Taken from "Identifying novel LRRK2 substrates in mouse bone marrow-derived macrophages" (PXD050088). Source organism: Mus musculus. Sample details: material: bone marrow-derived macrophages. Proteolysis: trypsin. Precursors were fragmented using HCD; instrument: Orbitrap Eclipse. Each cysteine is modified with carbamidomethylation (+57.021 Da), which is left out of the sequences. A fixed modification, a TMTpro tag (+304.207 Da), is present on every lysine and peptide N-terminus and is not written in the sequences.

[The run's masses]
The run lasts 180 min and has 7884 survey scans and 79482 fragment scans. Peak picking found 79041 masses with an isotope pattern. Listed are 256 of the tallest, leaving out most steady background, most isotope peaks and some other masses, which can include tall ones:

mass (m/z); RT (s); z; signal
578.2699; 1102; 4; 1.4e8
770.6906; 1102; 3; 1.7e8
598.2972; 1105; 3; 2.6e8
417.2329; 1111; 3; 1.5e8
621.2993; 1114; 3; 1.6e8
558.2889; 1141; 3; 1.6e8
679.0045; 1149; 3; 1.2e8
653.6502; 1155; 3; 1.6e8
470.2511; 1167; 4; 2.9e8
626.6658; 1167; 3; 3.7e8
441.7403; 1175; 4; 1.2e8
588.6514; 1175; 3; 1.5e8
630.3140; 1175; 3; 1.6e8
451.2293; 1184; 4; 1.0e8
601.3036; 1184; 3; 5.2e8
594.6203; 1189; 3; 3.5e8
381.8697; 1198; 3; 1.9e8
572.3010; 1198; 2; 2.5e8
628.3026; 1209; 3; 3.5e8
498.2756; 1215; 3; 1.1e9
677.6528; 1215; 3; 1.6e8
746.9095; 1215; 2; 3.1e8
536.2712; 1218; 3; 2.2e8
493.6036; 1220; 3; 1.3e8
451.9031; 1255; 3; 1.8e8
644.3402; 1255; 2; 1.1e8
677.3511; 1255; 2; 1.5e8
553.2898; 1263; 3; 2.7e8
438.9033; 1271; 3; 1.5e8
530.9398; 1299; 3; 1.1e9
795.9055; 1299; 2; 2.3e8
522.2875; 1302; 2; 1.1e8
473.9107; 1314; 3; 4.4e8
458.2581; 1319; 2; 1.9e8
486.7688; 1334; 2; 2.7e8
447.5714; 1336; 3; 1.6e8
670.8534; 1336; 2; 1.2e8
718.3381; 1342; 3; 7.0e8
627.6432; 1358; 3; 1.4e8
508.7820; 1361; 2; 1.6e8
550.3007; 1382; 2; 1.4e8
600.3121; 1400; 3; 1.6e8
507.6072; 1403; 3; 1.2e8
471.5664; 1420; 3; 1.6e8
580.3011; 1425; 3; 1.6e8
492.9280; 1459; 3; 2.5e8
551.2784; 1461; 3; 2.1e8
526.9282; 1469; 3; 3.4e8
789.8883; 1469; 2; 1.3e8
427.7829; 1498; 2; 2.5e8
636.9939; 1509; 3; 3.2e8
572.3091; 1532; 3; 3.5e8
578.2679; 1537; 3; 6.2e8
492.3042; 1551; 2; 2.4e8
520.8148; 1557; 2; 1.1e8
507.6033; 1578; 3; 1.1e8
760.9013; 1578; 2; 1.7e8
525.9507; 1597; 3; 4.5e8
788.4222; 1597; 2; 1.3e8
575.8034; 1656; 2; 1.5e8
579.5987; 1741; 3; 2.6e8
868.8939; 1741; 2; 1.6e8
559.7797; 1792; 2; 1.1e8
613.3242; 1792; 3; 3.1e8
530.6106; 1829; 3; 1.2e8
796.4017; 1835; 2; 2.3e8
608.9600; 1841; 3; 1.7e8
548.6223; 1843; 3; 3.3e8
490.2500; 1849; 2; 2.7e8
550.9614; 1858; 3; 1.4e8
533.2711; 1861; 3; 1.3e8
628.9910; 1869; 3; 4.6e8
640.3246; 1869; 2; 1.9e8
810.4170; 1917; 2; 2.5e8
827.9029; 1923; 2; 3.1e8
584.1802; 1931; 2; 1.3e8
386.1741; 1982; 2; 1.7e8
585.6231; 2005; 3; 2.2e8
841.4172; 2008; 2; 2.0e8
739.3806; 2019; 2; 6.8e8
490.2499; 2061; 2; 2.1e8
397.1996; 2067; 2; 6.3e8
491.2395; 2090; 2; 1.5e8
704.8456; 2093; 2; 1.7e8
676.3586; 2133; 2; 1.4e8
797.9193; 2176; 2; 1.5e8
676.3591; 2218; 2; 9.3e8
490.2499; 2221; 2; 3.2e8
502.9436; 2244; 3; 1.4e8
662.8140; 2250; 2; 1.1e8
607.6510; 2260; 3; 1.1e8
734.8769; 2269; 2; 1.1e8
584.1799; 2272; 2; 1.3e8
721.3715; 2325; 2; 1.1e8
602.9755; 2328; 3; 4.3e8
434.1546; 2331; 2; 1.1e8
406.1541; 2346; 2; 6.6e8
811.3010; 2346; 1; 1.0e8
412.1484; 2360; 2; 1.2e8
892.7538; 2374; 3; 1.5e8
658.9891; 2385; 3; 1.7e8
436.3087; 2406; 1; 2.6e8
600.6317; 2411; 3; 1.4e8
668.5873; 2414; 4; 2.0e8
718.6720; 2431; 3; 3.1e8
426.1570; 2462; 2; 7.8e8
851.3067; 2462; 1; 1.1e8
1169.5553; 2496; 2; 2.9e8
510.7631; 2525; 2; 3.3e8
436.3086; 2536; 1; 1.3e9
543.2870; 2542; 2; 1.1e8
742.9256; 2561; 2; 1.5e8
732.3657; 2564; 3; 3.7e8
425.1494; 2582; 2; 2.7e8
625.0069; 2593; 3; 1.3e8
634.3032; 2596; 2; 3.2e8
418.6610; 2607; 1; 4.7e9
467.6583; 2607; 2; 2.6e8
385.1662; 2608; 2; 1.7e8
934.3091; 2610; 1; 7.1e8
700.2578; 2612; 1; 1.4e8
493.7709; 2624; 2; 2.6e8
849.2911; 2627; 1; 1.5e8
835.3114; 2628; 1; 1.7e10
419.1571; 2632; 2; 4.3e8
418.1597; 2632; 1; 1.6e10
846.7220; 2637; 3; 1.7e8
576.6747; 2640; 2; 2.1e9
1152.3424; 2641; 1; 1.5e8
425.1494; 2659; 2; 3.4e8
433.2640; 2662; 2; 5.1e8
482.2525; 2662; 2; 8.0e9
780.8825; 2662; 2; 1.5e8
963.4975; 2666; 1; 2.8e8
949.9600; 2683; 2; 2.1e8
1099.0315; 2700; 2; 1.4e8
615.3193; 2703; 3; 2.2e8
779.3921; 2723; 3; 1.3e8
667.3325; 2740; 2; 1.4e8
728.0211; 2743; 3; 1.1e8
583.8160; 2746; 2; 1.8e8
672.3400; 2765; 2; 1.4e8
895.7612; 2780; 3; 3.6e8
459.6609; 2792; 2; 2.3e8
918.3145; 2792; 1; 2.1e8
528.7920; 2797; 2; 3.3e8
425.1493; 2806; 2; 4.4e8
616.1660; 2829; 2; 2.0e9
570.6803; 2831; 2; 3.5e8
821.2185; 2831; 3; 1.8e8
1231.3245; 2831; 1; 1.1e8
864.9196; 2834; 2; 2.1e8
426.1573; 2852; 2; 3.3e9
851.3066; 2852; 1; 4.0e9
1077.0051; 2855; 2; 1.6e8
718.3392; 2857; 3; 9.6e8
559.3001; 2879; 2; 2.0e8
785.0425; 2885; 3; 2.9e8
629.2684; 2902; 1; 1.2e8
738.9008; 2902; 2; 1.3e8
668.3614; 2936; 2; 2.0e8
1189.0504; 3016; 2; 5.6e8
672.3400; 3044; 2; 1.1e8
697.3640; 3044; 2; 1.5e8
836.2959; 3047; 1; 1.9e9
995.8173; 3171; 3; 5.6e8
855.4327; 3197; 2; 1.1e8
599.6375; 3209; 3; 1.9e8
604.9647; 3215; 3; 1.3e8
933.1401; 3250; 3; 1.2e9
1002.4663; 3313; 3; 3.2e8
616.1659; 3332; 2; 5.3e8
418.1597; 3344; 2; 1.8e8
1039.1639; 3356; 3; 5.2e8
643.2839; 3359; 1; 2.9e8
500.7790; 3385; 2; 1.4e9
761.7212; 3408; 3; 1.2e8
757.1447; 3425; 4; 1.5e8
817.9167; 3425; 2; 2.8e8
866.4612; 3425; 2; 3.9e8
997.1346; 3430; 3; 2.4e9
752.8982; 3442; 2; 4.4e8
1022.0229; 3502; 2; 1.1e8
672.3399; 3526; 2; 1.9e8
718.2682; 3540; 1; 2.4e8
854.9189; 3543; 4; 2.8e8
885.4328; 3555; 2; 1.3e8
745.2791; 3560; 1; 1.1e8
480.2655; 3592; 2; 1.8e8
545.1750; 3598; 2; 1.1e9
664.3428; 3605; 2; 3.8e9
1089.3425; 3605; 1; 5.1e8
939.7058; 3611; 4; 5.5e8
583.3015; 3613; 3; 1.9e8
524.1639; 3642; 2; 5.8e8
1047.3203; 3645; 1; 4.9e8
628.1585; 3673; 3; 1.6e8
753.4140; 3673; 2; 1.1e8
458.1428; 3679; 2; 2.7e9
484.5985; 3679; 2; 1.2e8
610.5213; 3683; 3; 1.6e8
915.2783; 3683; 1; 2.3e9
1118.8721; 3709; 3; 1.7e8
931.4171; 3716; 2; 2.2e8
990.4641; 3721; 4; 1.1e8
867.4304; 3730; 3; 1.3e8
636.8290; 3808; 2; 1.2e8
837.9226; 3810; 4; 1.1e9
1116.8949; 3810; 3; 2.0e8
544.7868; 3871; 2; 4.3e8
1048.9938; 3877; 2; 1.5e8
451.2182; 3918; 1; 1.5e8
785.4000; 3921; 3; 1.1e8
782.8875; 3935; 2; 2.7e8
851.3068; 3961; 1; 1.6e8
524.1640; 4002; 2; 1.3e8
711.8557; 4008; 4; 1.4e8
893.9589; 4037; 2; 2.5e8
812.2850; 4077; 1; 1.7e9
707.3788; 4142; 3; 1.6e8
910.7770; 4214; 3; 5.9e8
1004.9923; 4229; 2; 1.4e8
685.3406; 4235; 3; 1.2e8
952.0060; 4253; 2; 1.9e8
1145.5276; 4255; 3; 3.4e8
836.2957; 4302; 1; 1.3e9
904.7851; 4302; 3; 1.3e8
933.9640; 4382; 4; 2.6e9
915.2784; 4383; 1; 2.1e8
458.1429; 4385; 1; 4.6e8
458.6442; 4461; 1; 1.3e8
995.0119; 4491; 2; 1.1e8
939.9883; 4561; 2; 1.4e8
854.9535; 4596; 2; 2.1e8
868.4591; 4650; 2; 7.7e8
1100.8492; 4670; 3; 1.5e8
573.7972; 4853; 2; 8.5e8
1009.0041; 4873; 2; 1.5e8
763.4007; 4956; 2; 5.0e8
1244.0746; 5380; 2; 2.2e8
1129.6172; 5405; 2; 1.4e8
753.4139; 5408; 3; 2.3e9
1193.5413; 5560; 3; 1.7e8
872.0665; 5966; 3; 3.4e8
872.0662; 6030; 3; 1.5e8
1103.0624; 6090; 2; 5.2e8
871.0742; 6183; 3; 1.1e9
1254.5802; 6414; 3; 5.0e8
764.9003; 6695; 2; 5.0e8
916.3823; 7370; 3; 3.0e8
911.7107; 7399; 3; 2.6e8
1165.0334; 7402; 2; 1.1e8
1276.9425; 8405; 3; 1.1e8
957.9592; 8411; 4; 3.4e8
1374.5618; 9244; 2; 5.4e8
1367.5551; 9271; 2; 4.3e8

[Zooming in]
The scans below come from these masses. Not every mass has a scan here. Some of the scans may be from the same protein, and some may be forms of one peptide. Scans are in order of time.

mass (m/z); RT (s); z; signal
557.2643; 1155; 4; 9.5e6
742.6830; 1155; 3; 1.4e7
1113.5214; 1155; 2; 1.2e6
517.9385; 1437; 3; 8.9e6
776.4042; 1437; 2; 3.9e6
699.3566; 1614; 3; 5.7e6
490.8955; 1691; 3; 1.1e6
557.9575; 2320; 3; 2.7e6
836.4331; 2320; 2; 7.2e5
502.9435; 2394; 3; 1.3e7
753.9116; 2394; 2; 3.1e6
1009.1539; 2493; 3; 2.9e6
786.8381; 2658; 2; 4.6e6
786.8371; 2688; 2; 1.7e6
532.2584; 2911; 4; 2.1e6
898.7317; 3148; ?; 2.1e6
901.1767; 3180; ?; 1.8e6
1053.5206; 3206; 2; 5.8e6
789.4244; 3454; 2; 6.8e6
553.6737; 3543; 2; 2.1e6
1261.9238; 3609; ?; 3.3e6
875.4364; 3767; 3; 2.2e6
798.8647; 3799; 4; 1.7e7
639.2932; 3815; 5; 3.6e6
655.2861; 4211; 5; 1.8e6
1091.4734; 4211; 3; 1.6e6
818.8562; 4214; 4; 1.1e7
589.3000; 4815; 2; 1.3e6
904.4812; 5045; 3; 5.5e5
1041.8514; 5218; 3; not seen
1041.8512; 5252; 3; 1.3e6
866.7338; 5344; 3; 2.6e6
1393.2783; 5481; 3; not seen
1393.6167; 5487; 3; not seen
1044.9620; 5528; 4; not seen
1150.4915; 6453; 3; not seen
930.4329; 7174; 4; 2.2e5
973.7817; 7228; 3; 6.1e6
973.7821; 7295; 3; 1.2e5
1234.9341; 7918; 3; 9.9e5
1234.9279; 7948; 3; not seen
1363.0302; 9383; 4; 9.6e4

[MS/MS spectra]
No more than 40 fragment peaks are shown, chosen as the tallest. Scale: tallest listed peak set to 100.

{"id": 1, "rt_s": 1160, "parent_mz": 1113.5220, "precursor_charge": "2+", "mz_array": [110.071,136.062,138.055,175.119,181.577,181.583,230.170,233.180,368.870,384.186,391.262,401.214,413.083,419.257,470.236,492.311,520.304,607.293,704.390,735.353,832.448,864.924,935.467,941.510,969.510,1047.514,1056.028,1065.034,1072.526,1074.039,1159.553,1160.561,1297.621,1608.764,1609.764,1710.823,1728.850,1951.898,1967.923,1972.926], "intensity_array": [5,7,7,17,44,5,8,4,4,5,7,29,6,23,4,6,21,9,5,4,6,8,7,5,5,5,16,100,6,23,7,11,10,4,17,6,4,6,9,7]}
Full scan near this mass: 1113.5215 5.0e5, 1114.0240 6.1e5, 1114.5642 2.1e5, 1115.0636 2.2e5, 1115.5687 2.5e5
Peak labels:
y1 175.12
y3 401.21
b1 419.26
b2 520.30
b4 704.39
b5 832.45
b6 969.51
y3-NH3 384.19
y4-H3PO4 470.24
y5-H3PO4 607.29
y6-H3PO4 735.35
y8-H3PO4 935.47
y9-H3PO4 1072.53
y10-H3PO4 1159.55
y14-H3PO4 1608.76
a1 391.26
a2 492.31
a6 941.51
H immonium 110.07
ID: NTPSQHSHSIQHS[Phospho]PER [almost certain]

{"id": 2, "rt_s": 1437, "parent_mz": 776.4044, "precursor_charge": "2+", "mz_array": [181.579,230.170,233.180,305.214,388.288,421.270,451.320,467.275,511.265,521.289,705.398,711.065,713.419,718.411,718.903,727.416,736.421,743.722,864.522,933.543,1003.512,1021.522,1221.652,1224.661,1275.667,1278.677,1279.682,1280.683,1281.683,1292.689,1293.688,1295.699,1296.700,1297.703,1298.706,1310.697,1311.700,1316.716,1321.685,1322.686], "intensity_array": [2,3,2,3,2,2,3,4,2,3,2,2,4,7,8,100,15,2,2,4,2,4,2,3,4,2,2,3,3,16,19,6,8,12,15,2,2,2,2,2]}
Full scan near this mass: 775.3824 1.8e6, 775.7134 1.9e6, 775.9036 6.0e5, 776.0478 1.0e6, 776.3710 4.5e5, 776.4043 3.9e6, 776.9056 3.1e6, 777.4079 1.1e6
Peak labels:
y1 451.32
y4 864.52
b2 521.29
y5-H3PO4 933.54
y5-H3PO4++ 467.28
b6-H3PO4 1003.51
prec-H3PO4++ 727.42
tag ion 305.21
ID: TDS[Phospho]REQK [almost certain]

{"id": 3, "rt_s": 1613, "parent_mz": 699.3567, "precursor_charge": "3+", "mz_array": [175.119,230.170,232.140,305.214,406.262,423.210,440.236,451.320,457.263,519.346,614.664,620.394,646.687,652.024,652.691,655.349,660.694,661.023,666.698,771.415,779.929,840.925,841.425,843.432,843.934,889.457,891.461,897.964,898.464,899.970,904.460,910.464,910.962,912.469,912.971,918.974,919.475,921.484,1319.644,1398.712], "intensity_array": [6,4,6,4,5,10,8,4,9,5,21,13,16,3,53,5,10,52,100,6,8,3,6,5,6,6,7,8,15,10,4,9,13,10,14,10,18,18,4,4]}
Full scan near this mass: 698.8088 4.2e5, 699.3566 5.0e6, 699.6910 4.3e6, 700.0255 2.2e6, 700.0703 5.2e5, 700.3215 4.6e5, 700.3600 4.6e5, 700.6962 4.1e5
Peak labels:
y1 175.12
y2 232.14
b1 406.26
b2 519.35
b3 620.39
b11++ 771.42
y4-H3PO4 457.26
prec-H3PO4+++ 666.70
tag ion 305.21
ID: TITPQNAPREES[Phospho]RGR [highly likely]

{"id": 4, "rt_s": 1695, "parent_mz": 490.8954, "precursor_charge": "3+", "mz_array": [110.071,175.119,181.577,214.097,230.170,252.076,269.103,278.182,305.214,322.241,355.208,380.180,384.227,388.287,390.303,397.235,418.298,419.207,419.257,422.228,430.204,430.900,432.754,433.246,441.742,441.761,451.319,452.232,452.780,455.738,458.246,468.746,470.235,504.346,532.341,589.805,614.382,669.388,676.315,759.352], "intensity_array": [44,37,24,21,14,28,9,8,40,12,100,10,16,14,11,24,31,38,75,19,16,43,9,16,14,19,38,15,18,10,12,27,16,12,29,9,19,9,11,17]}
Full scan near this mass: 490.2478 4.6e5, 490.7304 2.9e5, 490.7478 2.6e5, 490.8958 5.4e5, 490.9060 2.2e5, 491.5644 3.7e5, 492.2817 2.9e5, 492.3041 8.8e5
Peak labels:
y1 175.12
y3 419.21
b1 419.26
b2 532.34
y3-CH4SO 355.21
y4-CH4SO 470.24
a2 504.35
prec-H3PO4+++ 458.25
H immonium 110.07
tag ion 305.21
ID: NLTS[Phospho]HDPM[Oxidation]R [less likely] or NLT[Phospho]SHDPM[Oxidation]R [less likely]
The site of the modification is ambiguous.

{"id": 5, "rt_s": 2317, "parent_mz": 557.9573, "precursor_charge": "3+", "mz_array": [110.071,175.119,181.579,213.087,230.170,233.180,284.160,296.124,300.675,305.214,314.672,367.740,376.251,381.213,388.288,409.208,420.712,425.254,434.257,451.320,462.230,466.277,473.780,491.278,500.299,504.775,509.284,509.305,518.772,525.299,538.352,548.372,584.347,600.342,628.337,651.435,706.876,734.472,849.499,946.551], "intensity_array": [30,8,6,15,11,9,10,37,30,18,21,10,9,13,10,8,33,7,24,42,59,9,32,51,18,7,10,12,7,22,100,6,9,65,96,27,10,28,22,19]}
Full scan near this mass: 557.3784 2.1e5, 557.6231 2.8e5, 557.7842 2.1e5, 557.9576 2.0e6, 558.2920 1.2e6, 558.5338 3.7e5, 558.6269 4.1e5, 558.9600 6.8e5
Peak labels:
y1 451.32
y2 538.35
y3 651.44
b1 434.26
b2 491.28
b3 628.34
b3++ 314.67
b5++ 420.71
y4-H3PO4 734.47
y4-H3PO4++ 367.74
y5-H3PO4 849.50
y5-H3PO4++ 425.25
y6-H3PO4 946.55
y6-H3PO4++ 473.78
b6-H3PO4++ 462.23
b7-H3PO4++ 518.77
a3 600.34
prec-H3PO4+++ 525.30
int(PD) 213.09
H immonium 110.07
tag ion 305.21
ID: EGHPDT[Phospho]LSK [almost certain]

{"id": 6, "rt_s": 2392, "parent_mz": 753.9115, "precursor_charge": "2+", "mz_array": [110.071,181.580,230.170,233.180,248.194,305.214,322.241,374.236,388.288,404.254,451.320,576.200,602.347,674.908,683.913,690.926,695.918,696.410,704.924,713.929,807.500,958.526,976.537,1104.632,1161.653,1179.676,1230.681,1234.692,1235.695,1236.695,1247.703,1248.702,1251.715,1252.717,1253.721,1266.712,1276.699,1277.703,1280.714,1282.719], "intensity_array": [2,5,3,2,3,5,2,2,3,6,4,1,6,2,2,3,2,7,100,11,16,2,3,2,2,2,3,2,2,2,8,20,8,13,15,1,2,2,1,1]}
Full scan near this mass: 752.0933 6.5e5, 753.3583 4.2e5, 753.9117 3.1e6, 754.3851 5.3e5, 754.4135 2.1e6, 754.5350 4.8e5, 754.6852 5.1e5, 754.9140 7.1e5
Peak labels:
y1 451.32
y4 807.50
y4++ 404.25
b3-H3PO4 602.35
b6-H3PO4 958.53
prec-H3PO4++ 704.92
tag ion 305.21
ID: S[Phospho]LDAREK [highly likely]

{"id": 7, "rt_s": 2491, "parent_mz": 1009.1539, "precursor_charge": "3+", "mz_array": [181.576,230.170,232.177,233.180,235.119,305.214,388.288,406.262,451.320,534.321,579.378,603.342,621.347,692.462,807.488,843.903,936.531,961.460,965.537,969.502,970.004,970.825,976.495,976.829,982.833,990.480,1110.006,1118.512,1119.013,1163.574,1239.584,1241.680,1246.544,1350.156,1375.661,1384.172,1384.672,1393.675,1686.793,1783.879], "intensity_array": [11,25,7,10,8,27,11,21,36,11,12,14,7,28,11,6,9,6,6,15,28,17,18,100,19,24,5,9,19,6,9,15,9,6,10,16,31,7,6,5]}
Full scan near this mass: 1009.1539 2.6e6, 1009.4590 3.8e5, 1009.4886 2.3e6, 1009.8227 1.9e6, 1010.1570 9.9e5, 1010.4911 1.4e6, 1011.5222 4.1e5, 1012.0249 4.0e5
Peak labels:
y1 451.32
y2 579.38
y3 692.46
y4 807.49
y5 936.53
y8 1241.68
y8++ 621.35
y14++ 969.50
b1 406.26
b2 534.32
b3-H3PO4 603.34
b7-H3PO4 990.48
b13-H3PO4 1686.79
b13-H3PO4++ 843.90
b18-H3PO4++ 1118.51
prec-H3PO4+++ 976.50
tag ion 305.21
y14++ iso1 970.00
b18-H3PO4++ iso1 1119.01
ID: TQS[Phospho]SGQDGRPQEEPHAEDLQK [more likely than not] or TQSS[Phospho]GQDGRPQEEPHAEDLQK [less likely]
The site of the modification is ambiguous.

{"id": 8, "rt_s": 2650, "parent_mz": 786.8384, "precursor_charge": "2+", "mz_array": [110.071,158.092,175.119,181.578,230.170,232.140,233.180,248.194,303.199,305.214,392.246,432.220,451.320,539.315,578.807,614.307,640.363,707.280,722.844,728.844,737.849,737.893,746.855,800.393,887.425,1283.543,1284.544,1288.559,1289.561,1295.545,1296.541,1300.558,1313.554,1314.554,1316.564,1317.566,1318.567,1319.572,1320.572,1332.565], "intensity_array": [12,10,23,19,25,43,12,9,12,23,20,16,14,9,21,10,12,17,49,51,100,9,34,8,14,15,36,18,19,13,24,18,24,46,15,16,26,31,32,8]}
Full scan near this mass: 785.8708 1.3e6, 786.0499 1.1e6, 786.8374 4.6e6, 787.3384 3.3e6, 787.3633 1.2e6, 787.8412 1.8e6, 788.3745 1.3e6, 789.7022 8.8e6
Peak labels:
y1 175.12
y2 232.14
y4 432.22
b1 392.25
b2 539.32
b3 640.36
b4 800.39
b5 887.43
y1-NH3 158.09
prec-H3PO4++ 737.85
tag ion 305.21
ID: SFTCSSS[Phospho]AEGR [more likely than not] or SFTCSS[Phospho]SAEGR [less likely]
The site of the modification is ambiguous.

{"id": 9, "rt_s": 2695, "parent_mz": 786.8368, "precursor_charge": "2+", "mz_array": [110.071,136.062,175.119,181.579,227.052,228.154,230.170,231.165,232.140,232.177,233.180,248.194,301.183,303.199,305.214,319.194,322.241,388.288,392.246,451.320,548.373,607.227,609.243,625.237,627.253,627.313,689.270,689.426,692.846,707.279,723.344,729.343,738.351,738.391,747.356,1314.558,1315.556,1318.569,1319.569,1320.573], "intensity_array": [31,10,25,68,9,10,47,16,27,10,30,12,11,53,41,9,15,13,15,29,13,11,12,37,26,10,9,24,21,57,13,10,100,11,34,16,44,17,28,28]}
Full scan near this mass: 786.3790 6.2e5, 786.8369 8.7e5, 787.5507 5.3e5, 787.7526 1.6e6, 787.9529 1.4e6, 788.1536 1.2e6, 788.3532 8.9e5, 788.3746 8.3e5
Peak labels:
y1 175.12
y2 232.14
b1 392.25
tag ion 305.21
ID: SFTCS[Phospho]SSAEGR [less likely] or SFT[Phospho]CSSSAEGR [less likely] or SFTCSS[Phospho]SAEGR [less likely] or SFTCSSS[Phospho]AEGR [less likely]
The site of the modification is ambiguous.

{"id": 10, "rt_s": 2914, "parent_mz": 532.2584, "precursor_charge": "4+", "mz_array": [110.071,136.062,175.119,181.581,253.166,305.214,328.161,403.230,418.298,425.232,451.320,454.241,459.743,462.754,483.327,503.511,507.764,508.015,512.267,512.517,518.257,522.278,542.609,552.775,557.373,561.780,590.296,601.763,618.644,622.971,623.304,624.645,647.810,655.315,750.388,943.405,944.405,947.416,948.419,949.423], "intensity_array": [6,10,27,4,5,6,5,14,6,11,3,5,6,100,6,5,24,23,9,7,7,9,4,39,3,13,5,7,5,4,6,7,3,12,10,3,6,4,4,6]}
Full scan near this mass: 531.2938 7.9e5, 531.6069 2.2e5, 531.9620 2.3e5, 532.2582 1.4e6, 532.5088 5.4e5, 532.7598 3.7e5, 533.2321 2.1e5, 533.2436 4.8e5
Peak labels:
y1 175.12
y3 403.23
y4 518.26
y5 655.32
y5++ 328.16
y7++ 462.75
b1 418.30
b4++ 425.23
b7++ 601.76
y7-NH3++ 454.24
y10-H3PO4++ 590.30
y11-H3PO4++ 647.81
b2-NH3 557.37
b5-H3PO4++ 459.74
b7-H3PO4++ 552.78
prec-H3PO4++++ 507.76
int(DLRH) 522.28
H immonium 110.07
tag ion 305.21
prec-H3PO4++++ iso1 508.02
ID: LRCDS[Phospho]ADLRHDIDR [almost certain]

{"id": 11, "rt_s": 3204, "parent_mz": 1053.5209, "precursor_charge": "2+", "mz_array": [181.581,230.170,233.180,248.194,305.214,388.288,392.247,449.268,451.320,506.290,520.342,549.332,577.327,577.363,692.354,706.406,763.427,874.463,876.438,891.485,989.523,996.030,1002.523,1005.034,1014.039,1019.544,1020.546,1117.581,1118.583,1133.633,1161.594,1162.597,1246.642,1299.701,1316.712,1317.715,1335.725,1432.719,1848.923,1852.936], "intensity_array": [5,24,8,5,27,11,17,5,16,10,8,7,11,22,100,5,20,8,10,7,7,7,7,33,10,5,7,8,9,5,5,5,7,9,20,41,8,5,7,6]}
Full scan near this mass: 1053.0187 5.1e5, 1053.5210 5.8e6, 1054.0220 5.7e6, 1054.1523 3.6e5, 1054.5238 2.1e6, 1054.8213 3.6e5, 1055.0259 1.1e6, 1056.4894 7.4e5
Peak labels:
y1 451.32
b1 392.25
b2 449.27
b3 506.29
b4 577.33
b5 692.35
b7 876.44
b8 989.52
b9 1117.58
y2-H3PO4 520.34
y3-H3PO4 577.36
y4-H3PO4 706.41
y5-H3PO4 763.43
y6-H3PO4 891.49
y7-H3PO4 1019.54
y10-H3PO4 1316.71
a4 549.33
tag ion 305.21
b9 iso1 1118.58
ID: SGGADPSLQQGEGS[Phospho]K [almost certain]

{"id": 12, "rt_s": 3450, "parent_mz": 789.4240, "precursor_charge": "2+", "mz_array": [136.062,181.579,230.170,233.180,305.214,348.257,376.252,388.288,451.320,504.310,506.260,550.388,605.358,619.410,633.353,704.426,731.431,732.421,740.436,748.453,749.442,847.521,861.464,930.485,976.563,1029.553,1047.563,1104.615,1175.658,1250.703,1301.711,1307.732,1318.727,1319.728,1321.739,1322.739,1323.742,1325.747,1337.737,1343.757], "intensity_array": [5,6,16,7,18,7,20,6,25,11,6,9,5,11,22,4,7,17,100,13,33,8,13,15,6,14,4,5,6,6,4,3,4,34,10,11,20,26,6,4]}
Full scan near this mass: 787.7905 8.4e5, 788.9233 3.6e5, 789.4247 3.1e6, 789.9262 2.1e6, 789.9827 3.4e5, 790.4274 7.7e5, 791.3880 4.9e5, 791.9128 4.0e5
Peak labels:
y1 451.32
y2 550.39
b1 376.25
b2 504.31
b3 633.35
b4 732.42
b5 861.46
y3-H3PO4 619.41
y4-H3PO4 748.45
y5-H3PO4 847.52
y6-H3PO4 976.56
y7-H3PO4 1104.62
b6-H3PO4 930.49
b7-H3PO4 1029.55
a1 348.26
a3 605.36
a4 704.43
prec-H3PO4++ 740.44
tag ion 305.21
ID: AQEVES[Phospho]VK [almost certain]

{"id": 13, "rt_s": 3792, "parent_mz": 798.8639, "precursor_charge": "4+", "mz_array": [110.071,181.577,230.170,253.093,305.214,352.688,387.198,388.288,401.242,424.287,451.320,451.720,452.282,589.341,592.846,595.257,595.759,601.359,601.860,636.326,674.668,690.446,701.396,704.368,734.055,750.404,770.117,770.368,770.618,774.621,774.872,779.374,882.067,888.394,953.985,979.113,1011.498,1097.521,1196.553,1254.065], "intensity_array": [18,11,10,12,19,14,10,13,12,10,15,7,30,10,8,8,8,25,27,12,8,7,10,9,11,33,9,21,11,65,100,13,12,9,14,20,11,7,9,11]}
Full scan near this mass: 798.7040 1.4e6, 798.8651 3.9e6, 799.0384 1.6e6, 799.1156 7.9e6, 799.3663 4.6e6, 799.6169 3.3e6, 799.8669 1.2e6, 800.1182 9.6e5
Peak labels:
y1 451.32
y6++ 601.36
y6+++ 401.24
b1 452.28
b2 589.34
b3 704.37
b3++ 352.69
y6-NH3++ 592.85
b4-H3PO4++ 387.20
b5-H3PO4++ 451.72
b8-H3PO4++ 595.26
a1 424.29
H immonium 110.07
tag ion 305.21
b8-H3PO4++ iso1 595.76
y6++ iso1 601.86
ID: FHDS[Phospho]EGDDTEETEDYRQFRK [highly likely]

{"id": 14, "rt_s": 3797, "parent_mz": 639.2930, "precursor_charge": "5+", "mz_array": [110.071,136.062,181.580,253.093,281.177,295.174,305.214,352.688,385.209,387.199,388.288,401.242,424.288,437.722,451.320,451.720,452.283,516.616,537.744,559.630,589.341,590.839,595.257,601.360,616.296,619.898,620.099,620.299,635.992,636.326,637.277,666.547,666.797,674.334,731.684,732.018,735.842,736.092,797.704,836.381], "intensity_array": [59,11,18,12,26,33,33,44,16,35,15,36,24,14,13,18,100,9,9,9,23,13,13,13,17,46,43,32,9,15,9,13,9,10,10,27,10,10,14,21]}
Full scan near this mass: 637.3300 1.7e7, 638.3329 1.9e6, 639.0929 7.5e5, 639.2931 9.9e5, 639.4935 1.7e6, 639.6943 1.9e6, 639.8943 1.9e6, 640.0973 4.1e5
The same neutral mass as scan 13, in a different charge state and at about the same time. Shared peaks include that scan's b1, b2, b3++, y1, y6++ and y6+++.
Peak labels:
y1 451.32
y6++ 601.36
y6+++ 401.24
y12+++ 635.99
y13+++ 674.33
y15+++ 731.68
b1 452.28
b2 589.34
b2++ 295.17
b3++ 352.69
b4-H3PO4++ 387.20
b5-H3PO4++ 451.72
b7-H3PO4++ 537.74
b8-H3PO4++ 595.26
a1 424.29
int(HD) 253.09
H immonium 110.07
tag ion 305.21
y12+++ iso1 636.33
ID: FHDS[Phospho]EGDDTEETEDYRQFRK [highly likely]

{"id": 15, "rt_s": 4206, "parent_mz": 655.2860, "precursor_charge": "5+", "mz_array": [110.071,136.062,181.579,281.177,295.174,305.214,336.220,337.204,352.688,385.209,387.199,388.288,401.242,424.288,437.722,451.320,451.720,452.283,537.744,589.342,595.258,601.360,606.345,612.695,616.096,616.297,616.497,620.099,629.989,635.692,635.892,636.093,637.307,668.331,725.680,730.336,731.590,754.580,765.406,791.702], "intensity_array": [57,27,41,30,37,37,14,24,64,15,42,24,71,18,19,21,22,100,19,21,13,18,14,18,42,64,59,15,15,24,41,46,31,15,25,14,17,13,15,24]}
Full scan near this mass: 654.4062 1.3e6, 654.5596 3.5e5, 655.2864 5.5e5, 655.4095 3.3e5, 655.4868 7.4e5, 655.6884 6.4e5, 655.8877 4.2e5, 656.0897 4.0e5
Peak labels:
y1 451.32
y6++ 601.36
y6+++ 401.24
b1 452.28
b2 589.34
b2++ 295.17
b3++ 352.69
y9-NH3++ 765.41
b4-H3PO4++ 387.20
b5-H3PO4++ 451.72
b7-H3PO4++ 537.74
b8-H3PO4++ 595.26
a1 424.29
prec-H3PO4^5 635.69
H immonium 110.07
tag ion 305.21
prec-H3PO4^5 iso1 635.89
prec-H3PO4^5 iso2 636.09
ID: FHDS[Phospho]EGDDT[Phospho]EETEDYRQFRK [about even] or FHDS[Phospho]EGDDTEET[Phospho]EDYRQFRK [about even]
The site of the modification is ambiguous.

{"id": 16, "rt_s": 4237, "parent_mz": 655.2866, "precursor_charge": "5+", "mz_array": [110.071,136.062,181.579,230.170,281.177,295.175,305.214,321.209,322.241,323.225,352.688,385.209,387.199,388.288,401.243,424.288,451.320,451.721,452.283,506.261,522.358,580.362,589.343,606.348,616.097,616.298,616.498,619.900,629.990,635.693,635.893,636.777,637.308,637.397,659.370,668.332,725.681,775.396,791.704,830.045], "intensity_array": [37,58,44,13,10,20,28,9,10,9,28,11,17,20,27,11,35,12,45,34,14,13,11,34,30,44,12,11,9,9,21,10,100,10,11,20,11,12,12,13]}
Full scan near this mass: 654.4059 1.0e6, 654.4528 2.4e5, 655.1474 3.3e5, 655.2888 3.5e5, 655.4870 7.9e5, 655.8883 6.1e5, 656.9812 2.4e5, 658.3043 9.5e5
Peak labels:
y1 451.32
b1 452.28
b2 589.34
b2++ 295.18
b3++ 352.69
b4-H3PO4++ 387.20
b5-H3PO4++ 451.72
a1 424.29
prec-H3PO4^5 635.69
H immonium 110.07
tag ion 305.21
prec-H3PO4^5 iso1 635.89
ID: FHDS[Phospho]EGDDTEETEDY[Phospho]RQFRK [about even] or FHDS[Phospho]EGDDT[Phospho]EETEDYRQFRK [less likely] or FHDS[Phospho]EGDDTEET[Phospho]EDYRQFRK [less likely]
The site of the modification is ambiguous.

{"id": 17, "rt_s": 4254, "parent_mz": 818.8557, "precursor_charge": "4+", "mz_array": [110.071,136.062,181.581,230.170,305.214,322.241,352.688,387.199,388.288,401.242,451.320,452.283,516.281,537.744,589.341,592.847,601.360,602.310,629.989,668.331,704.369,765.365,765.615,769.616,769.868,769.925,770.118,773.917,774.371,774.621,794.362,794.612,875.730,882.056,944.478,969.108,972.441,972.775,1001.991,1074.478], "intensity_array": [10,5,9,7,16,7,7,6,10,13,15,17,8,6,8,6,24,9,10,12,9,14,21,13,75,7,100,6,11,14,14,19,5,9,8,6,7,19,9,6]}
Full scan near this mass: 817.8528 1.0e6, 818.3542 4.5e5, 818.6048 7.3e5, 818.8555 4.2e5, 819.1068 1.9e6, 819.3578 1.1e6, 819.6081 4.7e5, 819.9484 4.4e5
Compared with scan 14, this peptide measures about 79.97 Da heavier. The peaks in common include scan 14's b1, b2, b3++, y1, y6++ and y6+++.
Peak labels:
y1 451.32
y6++ 601.36
y6+++ 401.24
y9++ 773.92
y9+++ 516.28
y11+++ 602.31
b1 452.28
b2 589.34
b3 704.37
b3++ 352.69
y6-NH3++ 592.85
y12-H3PO4++ 944.48
y13-H3PO4++ 1001.99
b4-H3PO4++ 387.20
b7-H3PO4 1074.48
b7-H3PO4++ 537.74
prec-H3PO4++++ 794.36
H immonium 110.07
tag ion 305.21
prec-H3PO4++++ iso1 794.61
ID: FHDS[Phospho]EGDDT[Phospho]EETEDYRQFRK [highly likely] or FHDS[Phospho]EGDDTEET[Phospho]EDYRQFRK [less likely]
The site of the modification is ambiguous.

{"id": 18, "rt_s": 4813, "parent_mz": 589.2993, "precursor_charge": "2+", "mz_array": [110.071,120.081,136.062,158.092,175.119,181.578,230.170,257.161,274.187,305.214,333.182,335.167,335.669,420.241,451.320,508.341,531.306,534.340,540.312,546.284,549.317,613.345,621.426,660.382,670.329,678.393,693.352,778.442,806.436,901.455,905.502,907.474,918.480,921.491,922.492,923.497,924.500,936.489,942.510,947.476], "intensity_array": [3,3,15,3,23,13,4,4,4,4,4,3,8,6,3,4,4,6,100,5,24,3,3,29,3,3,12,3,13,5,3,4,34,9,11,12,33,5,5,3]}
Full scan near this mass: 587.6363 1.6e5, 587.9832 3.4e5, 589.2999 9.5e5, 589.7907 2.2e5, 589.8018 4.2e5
Peak labels:
y1 175.12
y2 274.19
y4 534.34
b1 420.24
y1-NH3 158.09
y2-NH3 257.16
y6-H3PO4 660.38
b3-H3PO4 546.28
b4-H3PO4 693.35
b5-H3PO4 806.44
b6-H3PO4 905.50
prec-H3PO4++ 540.31
F immonium 120.08
tag ion 305.21
ID: DGS[Phospho]FLVR [highly likely] or DGS[Phospho]FIVR [less likely]
I/L variants: identical fragment masses.

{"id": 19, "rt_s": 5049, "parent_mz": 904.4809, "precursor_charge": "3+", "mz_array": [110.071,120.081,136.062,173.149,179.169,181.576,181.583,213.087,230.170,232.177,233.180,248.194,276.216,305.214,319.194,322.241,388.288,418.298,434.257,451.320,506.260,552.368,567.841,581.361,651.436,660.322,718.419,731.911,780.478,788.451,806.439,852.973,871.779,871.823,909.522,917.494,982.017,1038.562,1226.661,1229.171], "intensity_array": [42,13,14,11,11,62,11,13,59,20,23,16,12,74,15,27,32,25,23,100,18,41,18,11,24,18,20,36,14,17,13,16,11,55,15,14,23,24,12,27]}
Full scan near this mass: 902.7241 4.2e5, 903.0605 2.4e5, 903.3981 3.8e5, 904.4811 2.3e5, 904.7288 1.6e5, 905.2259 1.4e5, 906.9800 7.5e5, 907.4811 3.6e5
Peak labels:
y1 451.32
y2 552.37
y3 651.44
y4 780.48
y5 909.52
y6 1038.56
b1 434.26
b5-H3PO4++ 567.84
b8-H3PO4++ 731.91
b9-H3PO4++ 788.45
b10-H3PO4++ 852.97
b11-H3PO4++ 917.49
b12-H3PO4++ 982.02
prec-H3PO4+++ 871.82
tag ion 305.21
ID: EQKAS[Phospho]AEQIEEEVTK [almost certain]

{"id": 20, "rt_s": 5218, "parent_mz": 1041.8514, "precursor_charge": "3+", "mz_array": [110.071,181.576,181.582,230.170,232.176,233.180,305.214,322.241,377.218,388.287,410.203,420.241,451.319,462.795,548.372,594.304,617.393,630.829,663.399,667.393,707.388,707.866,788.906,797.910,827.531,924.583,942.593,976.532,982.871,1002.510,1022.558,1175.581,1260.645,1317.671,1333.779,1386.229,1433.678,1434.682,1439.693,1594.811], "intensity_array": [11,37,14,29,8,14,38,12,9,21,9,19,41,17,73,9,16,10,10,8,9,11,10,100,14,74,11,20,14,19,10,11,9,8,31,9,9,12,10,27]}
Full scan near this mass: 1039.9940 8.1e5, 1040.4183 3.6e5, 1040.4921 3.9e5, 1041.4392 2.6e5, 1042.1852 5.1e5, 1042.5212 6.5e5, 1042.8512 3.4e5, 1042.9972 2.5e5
Peak labels:
y1 451.32
y2 548.37
y6 1022.56
b1 420.24
b3 594.30
b4 707.39
b10 1260.65
b10++ 630.83
b11 1317.67
b12++ 707.87
y3-H3PO4 617.39
y5-H3PO4 827.53
y6-H3PO4 924.58
y6-H3PO4++ 462.80
y10-H3PO4 1333.78
y10-H3PO4++ 667.39
b14-H3PO4 1594.81
b14-H3PO4++ 797.91
b18-H3PO4++ 1002.51
int(PPSQ) 410.20
tag ion 305.21
ID: DSSLGPGRGEGPPT[Phospho]PPSQPPLS[Phospho]PK [almost certain]

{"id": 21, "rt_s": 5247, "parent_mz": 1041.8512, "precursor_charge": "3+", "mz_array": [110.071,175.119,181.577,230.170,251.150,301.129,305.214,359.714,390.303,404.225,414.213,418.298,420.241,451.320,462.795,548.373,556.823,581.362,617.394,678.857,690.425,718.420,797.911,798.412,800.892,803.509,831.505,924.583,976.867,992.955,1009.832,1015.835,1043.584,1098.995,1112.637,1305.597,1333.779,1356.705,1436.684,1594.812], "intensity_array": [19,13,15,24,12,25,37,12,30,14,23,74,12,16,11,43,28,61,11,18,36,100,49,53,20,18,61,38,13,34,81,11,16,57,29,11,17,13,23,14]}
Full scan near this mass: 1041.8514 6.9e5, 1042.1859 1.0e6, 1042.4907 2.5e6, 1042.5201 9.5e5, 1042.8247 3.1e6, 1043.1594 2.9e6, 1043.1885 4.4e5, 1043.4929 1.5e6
Peak labels:
y1 451.32
y2 548.37
b1 420.24
y3-H3PO4 617.39
y6-H3PO4 924.58
y6-H3PO4++ 462.80
y10-H3PO4 1333.78
b14-H3PO4 1594.81
b14-H3PO4++ 797.91
tag ion 305.21
b14-H3PO4++ iso1 798.41
ID: DSSLGPGRGEGPPT[Phospho]PPSQPPLS[Phospho]PK [less likely] or DS[Phospho]SLGPGRGEGPPTPPSQPPLS[Phospho]PK [less likely] or DSS[Phospho]LGPGRGEGPPTPPSQPPLS[Phospho]PK [less likely]
The site of the modification is ambiguous.

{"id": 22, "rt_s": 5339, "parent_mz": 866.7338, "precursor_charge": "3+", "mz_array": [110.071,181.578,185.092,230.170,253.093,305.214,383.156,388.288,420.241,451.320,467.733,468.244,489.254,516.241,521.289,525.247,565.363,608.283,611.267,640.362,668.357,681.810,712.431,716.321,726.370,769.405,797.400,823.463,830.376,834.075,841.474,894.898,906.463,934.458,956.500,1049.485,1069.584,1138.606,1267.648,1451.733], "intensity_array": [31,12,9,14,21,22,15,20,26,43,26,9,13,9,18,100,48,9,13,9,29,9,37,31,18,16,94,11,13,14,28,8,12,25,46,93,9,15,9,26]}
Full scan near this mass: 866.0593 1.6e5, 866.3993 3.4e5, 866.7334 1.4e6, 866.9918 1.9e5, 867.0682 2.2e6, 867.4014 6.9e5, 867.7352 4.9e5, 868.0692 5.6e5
Peak labels:
y1 451.32
y2 565.36
y3 712.43
y4 841.47
y5 956.50
y6 1069.58
b1 420.24
b2 521.29
b3 668.36
b4 797.40
b5 934.46
b5++ 467.73
b6 1049.49
b6++ 525.25
b9++ 681.81
y4-H2O 823.46
y7-H3PO4 1138.61
y8-H3PO4 1267.65
y10-H3PO4 1451.73
y10-H3PO4++ 726.37
b6-H2O++ 516.24
b8-H2O++ 608.28
b10-H3PO4++ 716.32
b12-H3PO4++ 830.38
b13-H3PO4++ 894.90
a3 640.36
a4 769.41
a5 906.46
prec-H3PO4+++ 834.08
int(PS) 185.09
int(HD) 253.09
H immonium 110.07
tag ion 305.21
ID: DTFEHDPSES[Phospho]IDEFNK [highly likely] or DTFEHDPS[Phospho]ESIDEFNK [less likely]
The site of the modification is ambiguous.

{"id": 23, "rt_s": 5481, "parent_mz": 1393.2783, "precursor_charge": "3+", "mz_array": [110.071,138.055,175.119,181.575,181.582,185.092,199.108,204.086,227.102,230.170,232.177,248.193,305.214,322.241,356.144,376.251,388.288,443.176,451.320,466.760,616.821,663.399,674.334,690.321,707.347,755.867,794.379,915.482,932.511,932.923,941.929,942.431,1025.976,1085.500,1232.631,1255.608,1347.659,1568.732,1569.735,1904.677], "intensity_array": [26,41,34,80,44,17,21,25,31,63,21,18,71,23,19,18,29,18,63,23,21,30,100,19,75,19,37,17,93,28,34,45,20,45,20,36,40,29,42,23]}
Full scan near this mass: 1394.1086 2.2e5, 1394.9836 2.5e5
Peak labels:
y1 175.12
y6 707.35
y7 794.38
y10 1085.50
y12 1255.61
y15 1568.73
b5 932.51
b5++ 466.76
b7 1232.63
b7++ 616.82
b8 1347.66
b8++ 674.33
b9++ 755.87
y6-NH3 690.32
b5-NH3 915.48
b13-H3PO4++ 941.93
int(SP) 185.09
int(PE-CO) 199.11
int(PE) 227.10
int(PEE) 356.14
int(SPEE) 443.18
H immonium 110.07
tag ion 305.21
b13-H3PO4++ iso1 942.43
y15 iso1 1569.74
ID: LRNEDYHDYSS[Phospho]TDVSPEESPSEGLGSFSPGSYQR selected as M+1 [less likely] or LRNEDYHDYSST[Phospho]DVSPEESPSEGLGSFSPGSYQR selected as M+1 [less likely] or LRNEDYHDYS[Phospho]STDVSPEESPSEGLGSFSPGSYQR selected as M+1 [less likely]
The site of the modification is ambiguous.

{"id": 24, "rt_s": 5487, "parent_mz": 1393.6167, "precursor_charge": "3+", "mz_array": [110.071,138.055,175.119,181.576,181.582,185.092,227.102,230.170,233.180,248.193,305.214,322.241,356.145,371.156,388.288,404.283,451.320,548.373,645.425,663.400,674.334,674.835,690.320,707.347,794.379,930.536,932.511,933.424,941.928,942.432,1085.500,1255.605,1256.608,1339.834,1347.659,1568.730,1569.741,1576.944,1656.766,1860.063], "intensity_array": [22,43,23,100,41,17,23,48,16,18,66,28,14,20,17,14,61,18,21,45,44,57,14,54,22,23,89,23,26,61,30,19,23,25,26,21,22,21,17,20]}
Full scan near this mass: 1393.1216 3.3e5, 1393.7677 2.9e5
Peak labels:
y1 175.12
y6 707.35
y7 794.38
y10 1085.50
y12 1255.61
y15 1568.73
b5 932.51
b8 1347.66
b8++ 674.33
y6-NH3 690.32
b13-H3PO4++ 941.93
int(PEE) 356.15
int(PSEG) 371.16
H immonium 110.07
tag ion 305.21
b8++ iso1 674.84
b13-H3PO4++ iso1 942.43
y12 iso1 1256.61
y15 iso1 1569.74
ID: LRNEDYHDYSS[Phospho]TDVSPEESPSEGLGSFSPGSYQR selected as M+2 [less likely] or LRNEDYHDYS[Phospho]STDVSPEESPSEGLGSFSPGSYQR selected as M+2 [less likely] or LRNEDYHDYSST[Phospho]DVSPEESPSEGLGSFSPGSYQR selected as M+2 [less likely]
The site of the modification is ambiguous.

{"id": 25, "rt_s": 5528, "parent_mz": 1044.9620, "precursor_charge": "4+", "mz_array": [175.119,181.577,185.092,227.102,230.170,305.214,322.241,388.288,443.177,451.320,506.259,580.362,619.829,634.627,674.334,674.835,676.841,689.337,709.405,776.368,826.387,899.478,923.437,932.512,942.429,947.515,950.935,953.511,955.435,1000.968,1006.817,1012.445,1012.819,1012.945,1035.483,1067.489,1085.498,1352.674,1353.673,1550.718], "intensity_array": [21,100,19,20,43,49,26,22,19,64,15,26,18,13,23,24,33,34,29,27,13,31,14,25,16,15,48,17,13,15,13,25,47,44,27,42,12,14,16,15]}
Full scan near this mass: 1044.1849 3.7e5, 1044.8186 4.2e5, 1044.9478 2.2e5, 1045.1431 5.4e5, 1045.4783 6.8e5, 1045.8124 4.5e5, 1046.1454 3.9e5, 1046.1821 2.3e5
Peak labels:
y1 175.12
b5 932.51
b8++ 674.33
b13++ 950.94
y6-H3PO4 689.34
y7-H3PO4 776.37
y8-H3PO4 923.44
y10-H3PO4 1067.49
y15-H3PO4 1550.72
b13-NH3++ 942.43
b15-NH3++ 1035.48
int(SPEE) 443.18
tag ion 305.21
b8++ iso1 674.84
ID: LRNEDYHDYSSTDVSPEESPSEGLGSFSPGS[Phospho]YQR [more likely than not] or LRNEDYHDYSSTDVSPEESPSEGLGSFS[Phospho]PGSYQR [less likely]
The site of the modification is ambiguous.

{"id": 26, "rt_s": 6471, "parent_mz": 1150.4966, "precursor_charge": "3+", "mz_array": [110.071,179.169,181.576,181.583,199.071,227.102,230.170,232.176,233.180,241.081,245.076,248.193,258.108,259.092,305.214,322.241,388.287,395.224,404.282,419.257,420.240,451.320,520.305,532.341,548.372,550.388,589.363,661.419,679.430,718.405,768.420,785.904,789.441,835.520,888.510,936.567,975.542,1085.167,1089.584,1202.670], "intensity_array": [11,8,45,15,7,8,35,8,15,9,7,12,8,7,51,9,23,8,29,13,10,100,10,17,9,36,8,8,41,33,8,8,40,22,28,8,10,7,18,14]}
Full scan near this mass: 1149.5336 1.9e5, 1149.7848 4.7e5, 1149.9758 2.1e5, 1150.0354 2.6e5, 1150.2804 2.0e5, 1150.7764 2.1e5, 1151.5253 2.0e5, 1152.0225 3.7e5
Peak labels: no assignments
ID: none found

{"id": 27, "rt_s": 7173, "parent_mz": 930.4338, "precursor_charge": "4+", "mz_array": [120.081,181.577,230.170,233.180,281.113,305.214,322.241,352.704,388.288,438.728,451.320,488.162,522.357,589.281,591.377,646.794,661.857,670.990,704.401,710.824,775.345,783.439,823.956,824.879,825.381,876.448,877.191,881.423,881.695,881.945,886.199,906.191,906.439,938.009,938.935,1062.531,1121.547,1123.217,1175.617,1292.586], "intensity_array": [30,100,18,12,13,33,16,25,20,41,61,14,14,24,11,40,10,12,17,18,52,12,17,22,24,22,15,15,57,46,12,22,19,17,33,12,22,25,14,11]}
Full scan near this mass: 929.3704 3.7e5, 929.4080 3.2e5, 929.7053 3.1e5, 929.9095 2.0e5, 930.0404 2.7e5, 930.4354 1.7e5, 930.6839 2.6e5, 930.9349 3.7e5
Peak labels:
y1 451.32
y2 522.36
b4 704.40
b4++ 352.70
b6 876.45
b6++ 438.73
b7 1062.53
b8++ 589.28
b9 1292.59
b9++ 646.79
b10++ 710.82
b11++ 775.35
b12++ 824.88
b13++ 881.42
b14++ 938.94
y3-H3PO4 591.38
int(DDQE) 488.16
F immonium 120.08
tag ion 305.21
b12++ iso1 825.38
ID: GRADGDWDDQEVLDYFS[Phospho]DKES[Phospho]AK [more likely than not] or GRADGDWDDQEVLDY[Phospho]FSDKES[Phospho]AK [less likely] or GRADGDWDDQEVLDY[Phospho]FS[Phospho]DKESAK [less likely]
The site of the modification is ambiguous.

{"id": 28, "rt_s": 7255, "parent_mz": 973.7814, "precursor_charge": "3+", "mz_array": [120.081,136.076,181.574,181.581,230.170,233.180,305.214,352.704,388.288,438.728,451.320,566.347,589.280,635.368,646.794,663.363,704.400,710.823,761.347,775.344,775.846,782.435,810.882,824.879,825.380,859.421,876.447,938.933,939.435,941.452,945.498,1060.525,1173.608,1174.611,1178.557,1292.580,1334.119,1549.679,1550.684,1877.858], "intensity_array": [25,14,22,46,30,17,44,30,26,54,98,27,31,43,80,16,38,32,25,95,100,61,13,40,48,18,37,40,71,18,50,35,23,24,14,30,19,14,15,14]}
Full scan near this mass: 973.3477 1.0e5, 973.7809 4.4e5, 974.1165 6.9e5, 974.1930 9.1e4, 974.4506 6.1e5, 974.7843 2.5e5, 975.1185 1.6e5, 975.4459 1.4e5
Peak labels:
y1 451.32
y2 566.35
b4 704.40
b4++ 352.70
b6 876.45
b6++ 438.73
b8++ 589.28
b9 1292.58
b9++ 646.79
b10++ 710.82
b11 1549.68
b11++ 775.34
b12++ 824.88
b14++ 938.93
y3-H3PO4 635.37
y4-H3PO4 782.44
y5-H3PO4 945.50
y6-H3PO4 1060.53
y7-H3PO4 1173.61
b6-NH3 859.42
F immonium 120.08
Y immonium 136.08
tag ion 305.21
b11++ iso1 775.85
b12++ iso1 825.38
b14++ iso1 939.44
y7-H3PO4 iso1 1174.61
b11 iso1 1550.68
ID: GRADGDWDDQEVLDYFS[Phospho]DK [almost certain]

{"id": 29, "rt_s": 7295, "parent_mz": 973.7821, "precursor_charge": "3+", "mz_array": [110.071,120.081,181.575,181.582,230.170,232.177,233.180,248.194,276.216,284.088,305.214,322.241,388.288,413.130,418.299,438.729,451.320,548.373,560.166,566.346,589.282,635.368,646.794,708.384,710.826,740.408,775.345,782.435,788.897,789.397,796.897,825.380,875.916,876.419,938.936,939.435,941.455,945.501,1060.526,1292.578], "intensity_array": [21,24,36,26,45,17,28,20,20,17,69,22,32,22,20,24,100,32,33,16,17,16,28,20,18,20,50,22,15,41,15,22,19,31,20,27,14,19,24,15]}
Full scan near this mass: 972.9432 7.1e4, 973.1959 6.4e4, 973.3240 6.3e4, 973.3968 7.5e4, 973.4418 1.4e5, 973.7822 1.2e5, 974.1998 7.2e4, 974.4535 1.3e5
Same precursor as scan 28. Recurring here: that scan's b8++, b9, b9++, b10++, b11++, b14++, y1 and y2.
Peak labels:
y1 451.32
y2 566.35
b6++ 438.73
b8++ 589.28
b9 1292.58
b9++ 646.79
b10++ 710.83
b11++ 775.35
b14++ 938.94
y3-H3PO4 635.37
y4-H3PO4 782.44
y5-H3PO4 945.50
y6-H3PO4 1060.53
F immonium 120.08
tag ion 305.21
b14++ iso1 939.44
ID: GRADGDWDDQEVLDYFS[Phospho]DK [almost certain]

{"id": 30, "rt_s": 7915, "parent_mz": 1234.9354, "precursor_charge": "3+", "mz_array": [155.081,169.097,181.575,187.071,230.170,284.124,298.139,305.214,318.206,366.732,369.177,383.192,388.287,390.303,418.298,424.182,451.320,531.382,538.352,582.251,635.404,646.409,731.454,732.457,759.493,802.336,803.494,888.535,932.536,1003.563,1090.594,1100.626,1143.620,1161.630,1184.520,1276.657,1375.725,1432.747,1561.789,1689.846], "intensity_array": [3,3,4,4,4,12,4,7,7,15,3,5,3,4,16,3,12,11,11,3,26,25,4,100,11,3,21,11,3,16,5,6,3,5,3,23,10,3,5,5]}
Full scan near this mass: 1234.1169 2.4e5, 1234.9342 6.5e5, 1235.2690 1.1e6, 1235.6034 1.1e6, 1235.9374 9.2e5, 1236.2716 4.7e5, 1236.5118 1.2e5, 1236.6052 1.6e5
Peak labels:
y1 451.32
y2 538.35
y3 635.40
y3++ 318.21
y4 732.46
y4++ 366.73
y5 803.49
y6 932.54
y8 1100.63
b1 418.30
b2 531.38
b3 646.41
b4 759.49
b5 888.54
b6 1003.56
b7 1090.59
b8 1161.63
b9 1276.66
b10 1375.73
b11 1432.75
b12 1561.79
b13 1689.85
b8-H2O 1143.62
a1 390.30
int(PG) 155.08
int(PA) 169.10
int(AD) 187.07
int(PGE) 284.12
int(PAE) 298.14
int(PAEA) 369.18
int(PGEV) 383.19
tag ion 305.21
ID: LIDLEDSADVGEQPGEVGYSGS[Phospho]PAEAPPSK [more likely than not] or LIDLEDSADVGEQPGEVGYS[Phospho]GSPAEAPPSK [less likely] or LIDLEDSADVGEQPGEVGY[Phospho]SGSPAEAPPSK [less likely]
The site of the modification is ambiguous.

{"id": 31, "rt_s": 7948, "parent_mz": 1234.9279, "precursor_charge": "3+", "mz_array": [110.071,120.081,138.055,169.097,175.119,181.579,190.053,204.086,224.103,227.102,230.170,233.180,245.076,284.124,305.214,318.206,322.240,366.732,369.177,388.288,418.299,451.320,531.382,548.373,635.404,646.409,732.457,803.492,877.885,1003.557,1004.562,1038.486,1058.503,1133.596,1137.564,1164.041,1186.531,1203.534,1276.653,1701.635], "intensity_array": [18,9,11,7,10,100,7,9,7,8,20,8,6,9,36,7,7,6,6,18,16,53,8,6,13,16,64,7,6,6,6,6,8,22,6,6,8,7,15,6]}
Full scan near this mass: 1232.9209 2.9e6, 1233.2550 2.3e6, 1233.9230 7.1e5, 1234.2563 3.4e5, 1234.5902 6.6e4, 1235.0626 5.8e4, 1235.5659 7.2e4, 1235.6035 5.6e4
Peak labels:
y1 451.32
y3 635.40
y3++ 318.21
y4 732.46
y4++ 366.73
y5 803.49
b1 418.30
b2 531.38
b3 646.41
b6 1003.56
b9 1276.65
int(PGE) 284.12
int(PAEA) 369.18
tag ion 305.21
b6 iso1 1004.56
ID: LIDLEDSADVGEQPGEVGYSGS[Phospho]PAEAPPSK [about even] or LIDLEDSADVGEQPGEVGY[Phospho]SGSPAEAPPSK [less likely] or LIDLEDSADVGEQPGEVGYS[Phospho]GSPAEAPPSK [less likely]
The site of the modification is ambiguous.

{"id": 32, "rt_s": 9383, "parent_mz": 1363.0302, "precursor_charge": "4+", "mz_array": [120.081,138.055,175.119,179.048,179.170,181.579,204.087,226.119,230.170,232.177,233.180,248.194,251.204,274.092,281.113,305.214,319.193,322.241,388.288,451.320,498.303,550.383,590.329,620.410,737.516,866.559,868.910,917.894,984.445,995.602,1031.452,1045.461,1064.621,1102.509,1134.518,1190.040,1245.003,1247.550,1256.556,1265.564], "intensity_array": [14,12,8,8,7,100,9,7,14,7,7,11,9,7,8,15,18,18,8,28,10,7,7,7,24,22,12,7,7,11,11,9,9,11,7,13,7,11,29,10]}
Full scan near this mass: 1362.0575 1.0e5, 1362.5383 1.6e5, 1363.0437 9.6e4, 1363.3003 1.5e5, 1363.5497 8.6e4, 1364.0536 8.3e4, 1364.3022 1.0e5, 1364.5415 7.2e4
Peak labels: no assignments
ID: no peptide assigned

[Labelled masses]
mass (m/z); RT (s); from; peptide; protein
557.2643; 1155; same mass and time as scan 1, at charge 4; NTPSQHSHSIQHS[Phospho]PER; Bclaf1
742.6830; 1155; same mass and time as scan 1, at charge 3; NTPSQHSHSIQHS[Phospho]PER; Bclaf1
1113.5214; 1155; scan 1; NTPSQHSHSIQHS[Phospho]PER; Bclaf1
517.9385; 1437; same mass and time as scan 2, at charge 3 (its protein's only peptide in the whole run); TDS[Phospho]REQK; Mlh1 (rests on one peptide)
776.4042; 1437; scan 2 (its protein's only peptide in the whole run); TDS[Phospho]REQK; Mlh1 (rests on one peptide)
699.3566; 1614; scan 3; TITPQNAPREES[Phospho]RGR; Bclaf1
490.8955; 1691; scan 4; NLTS[Phospho]HDPM[Oxidation]R (only a guess); Inpp5d, if the peptide is right
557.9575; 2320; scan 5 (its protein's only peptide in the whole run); EGHPDT[Phospho]LSK; S100a9 (rests on one peptide)
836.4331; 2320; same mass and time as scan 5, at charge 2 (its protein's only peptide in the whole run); EGHPDT[Phospho]LSK; S100a9 (rests on one peptide)
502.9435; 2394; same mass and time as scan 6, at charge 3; S[Phospho]LDAREK; Bclaf1
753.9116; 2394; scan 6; S[Phospho]LDAREK; Bclaf1
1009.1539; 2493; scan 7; TQS[Phospho]SGQDGRPQEEPHAEDLQK (site uncertain); Pip5k1c
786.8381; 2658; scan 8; SFTCSSS[Phospho]AEGR (site uncertain); Inpp5d
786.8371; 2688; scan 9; SFTCS[Phospho]SSAEGR (site uncertain); Inpp5d
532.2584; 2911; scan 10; LRCDS[Phospho]ADLRHDIDR; Bclaf1
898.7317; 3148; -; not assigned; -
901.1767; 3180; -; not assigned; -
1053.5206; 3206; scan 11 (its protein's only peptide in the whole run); SGGADPSLQQGEGS[Phospho]K; Signal recognition particle 19 kDa protein (Q8BZ07) (rests on one peptide)
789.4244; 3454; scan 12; AQEVES[Phospho]VK; Inpp5d
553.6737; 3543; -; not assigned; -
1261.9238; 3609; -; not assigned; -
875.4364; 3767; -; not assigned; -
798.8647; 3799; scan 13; FHDS[Phospho]EGDDTEETEDYRQFRK; Bclaf1
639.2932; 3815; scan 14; FHDS[Phospho]EGDDTEETEDYRQFRK; Bclaf1
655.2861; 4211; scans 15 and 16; FHDS[Phospho]EGDDTEETEDY[Phospho]RQFRK (site uncertain); Bclaf1
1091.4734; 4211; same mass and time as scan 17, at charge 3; FHDS[Phospho]EGDDT[Phospho]EETEDYRQFRK (site uncertain); Bclaf1
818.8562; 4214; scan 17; FHDS[Phospho]EGDDT[Phospho]EETEDYRQFRK (site uncertain); Bclaf1
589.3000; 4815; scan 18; DGS[Phospho]FLVR; Inpp5d (or a close relative)
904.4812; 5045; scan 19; EQKAS[Phospho]AEQIEEEVTK; Hars1
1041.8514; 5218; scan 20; DSSLGPGRGEGPPT[Phospho]PPSQPPLS[Phospho]PK; Inpp5d
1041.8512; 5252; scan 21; DSSLGPGRGEGPPT[Phospho]PPSQPPLS[Phospho]PK (site uncertain); Inpp5d
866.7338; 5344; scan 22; DTFEHDPSES[Phospho]IDEFNK (site uncertain); Bclaf1
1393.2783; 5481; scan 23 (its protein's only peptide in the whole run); LRNEDYHDYSS[Phospho]TDVSPEESPSEGLGSFSPGSYQR selected as M+1 (only a guess); Slc36a1, if the peptide is right (rests on one peptide)
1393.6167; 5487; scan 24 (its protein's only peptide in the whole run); LRNEDYHDYSS[Phospho]TDVSPEESPSEGLGSFSPGSYQR selected as M+2 (site uncertain); Slc36a1 (rests on one peptide)
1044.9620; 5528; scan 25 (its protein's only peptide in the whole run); LRNEDYHDYSSTDVSPEESPSEGLGSFSPGS[Phospho]YQR (site uncertain); Slc36a1 (rests on one peptide)
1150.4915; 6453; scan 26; not assigned; -
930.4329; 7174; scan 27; GRADGDWDDQEVLDYFS[Phospho]DKES[Phospho]AK (site uncertain); Bclaf1
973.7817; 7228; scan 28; GRADGDWDDQEVLDYFS[Phospho]DK; Bclaf1
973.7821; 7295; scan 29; GRADGDWDDQEVLDYFS[Phospho]DK; Bclaf1
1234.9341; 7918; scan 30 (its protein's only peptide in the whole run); LIDLEDSADVGEQPGEVGYSGS[Phospho]PAEAPPSK (site uncertain); Reps1 (rests on one peptide)
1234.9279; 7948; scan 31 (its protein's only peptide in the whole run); LIDLEDSADVGEQPGEVGYSGS[Phospho]PAEAPPSK (site uncertain); Reps1 (rests on one peptide)
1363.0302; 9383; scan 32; not assigned; -

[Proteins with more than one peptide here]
- Scans 1, 3, 6, 10, 13, 14, 15, 16, 17, 22, 27, 28 and 29: 8 peptides of Bcl-2-associated transcription factor 1 (Bclaf1, Q8K019). These scans cover residues 189-204, 255-270, 303-317, 367-389, 392-411, 516-522 and 684-697 of its 919 residues.
- Scans 8, 9, 12, 18, 20 and 21: 4 peptides of Phosphatidylinositol 3,4,5-trisphosphate 5-phosphatase 1 (Inpp5d, Q9ES52). These scans cover residues 28-34, 951-974, 1064-1071 and 1090-1100 of its 1191 residues. 1 of the peptides could also come from a close relative. Scan 4 may belong here too.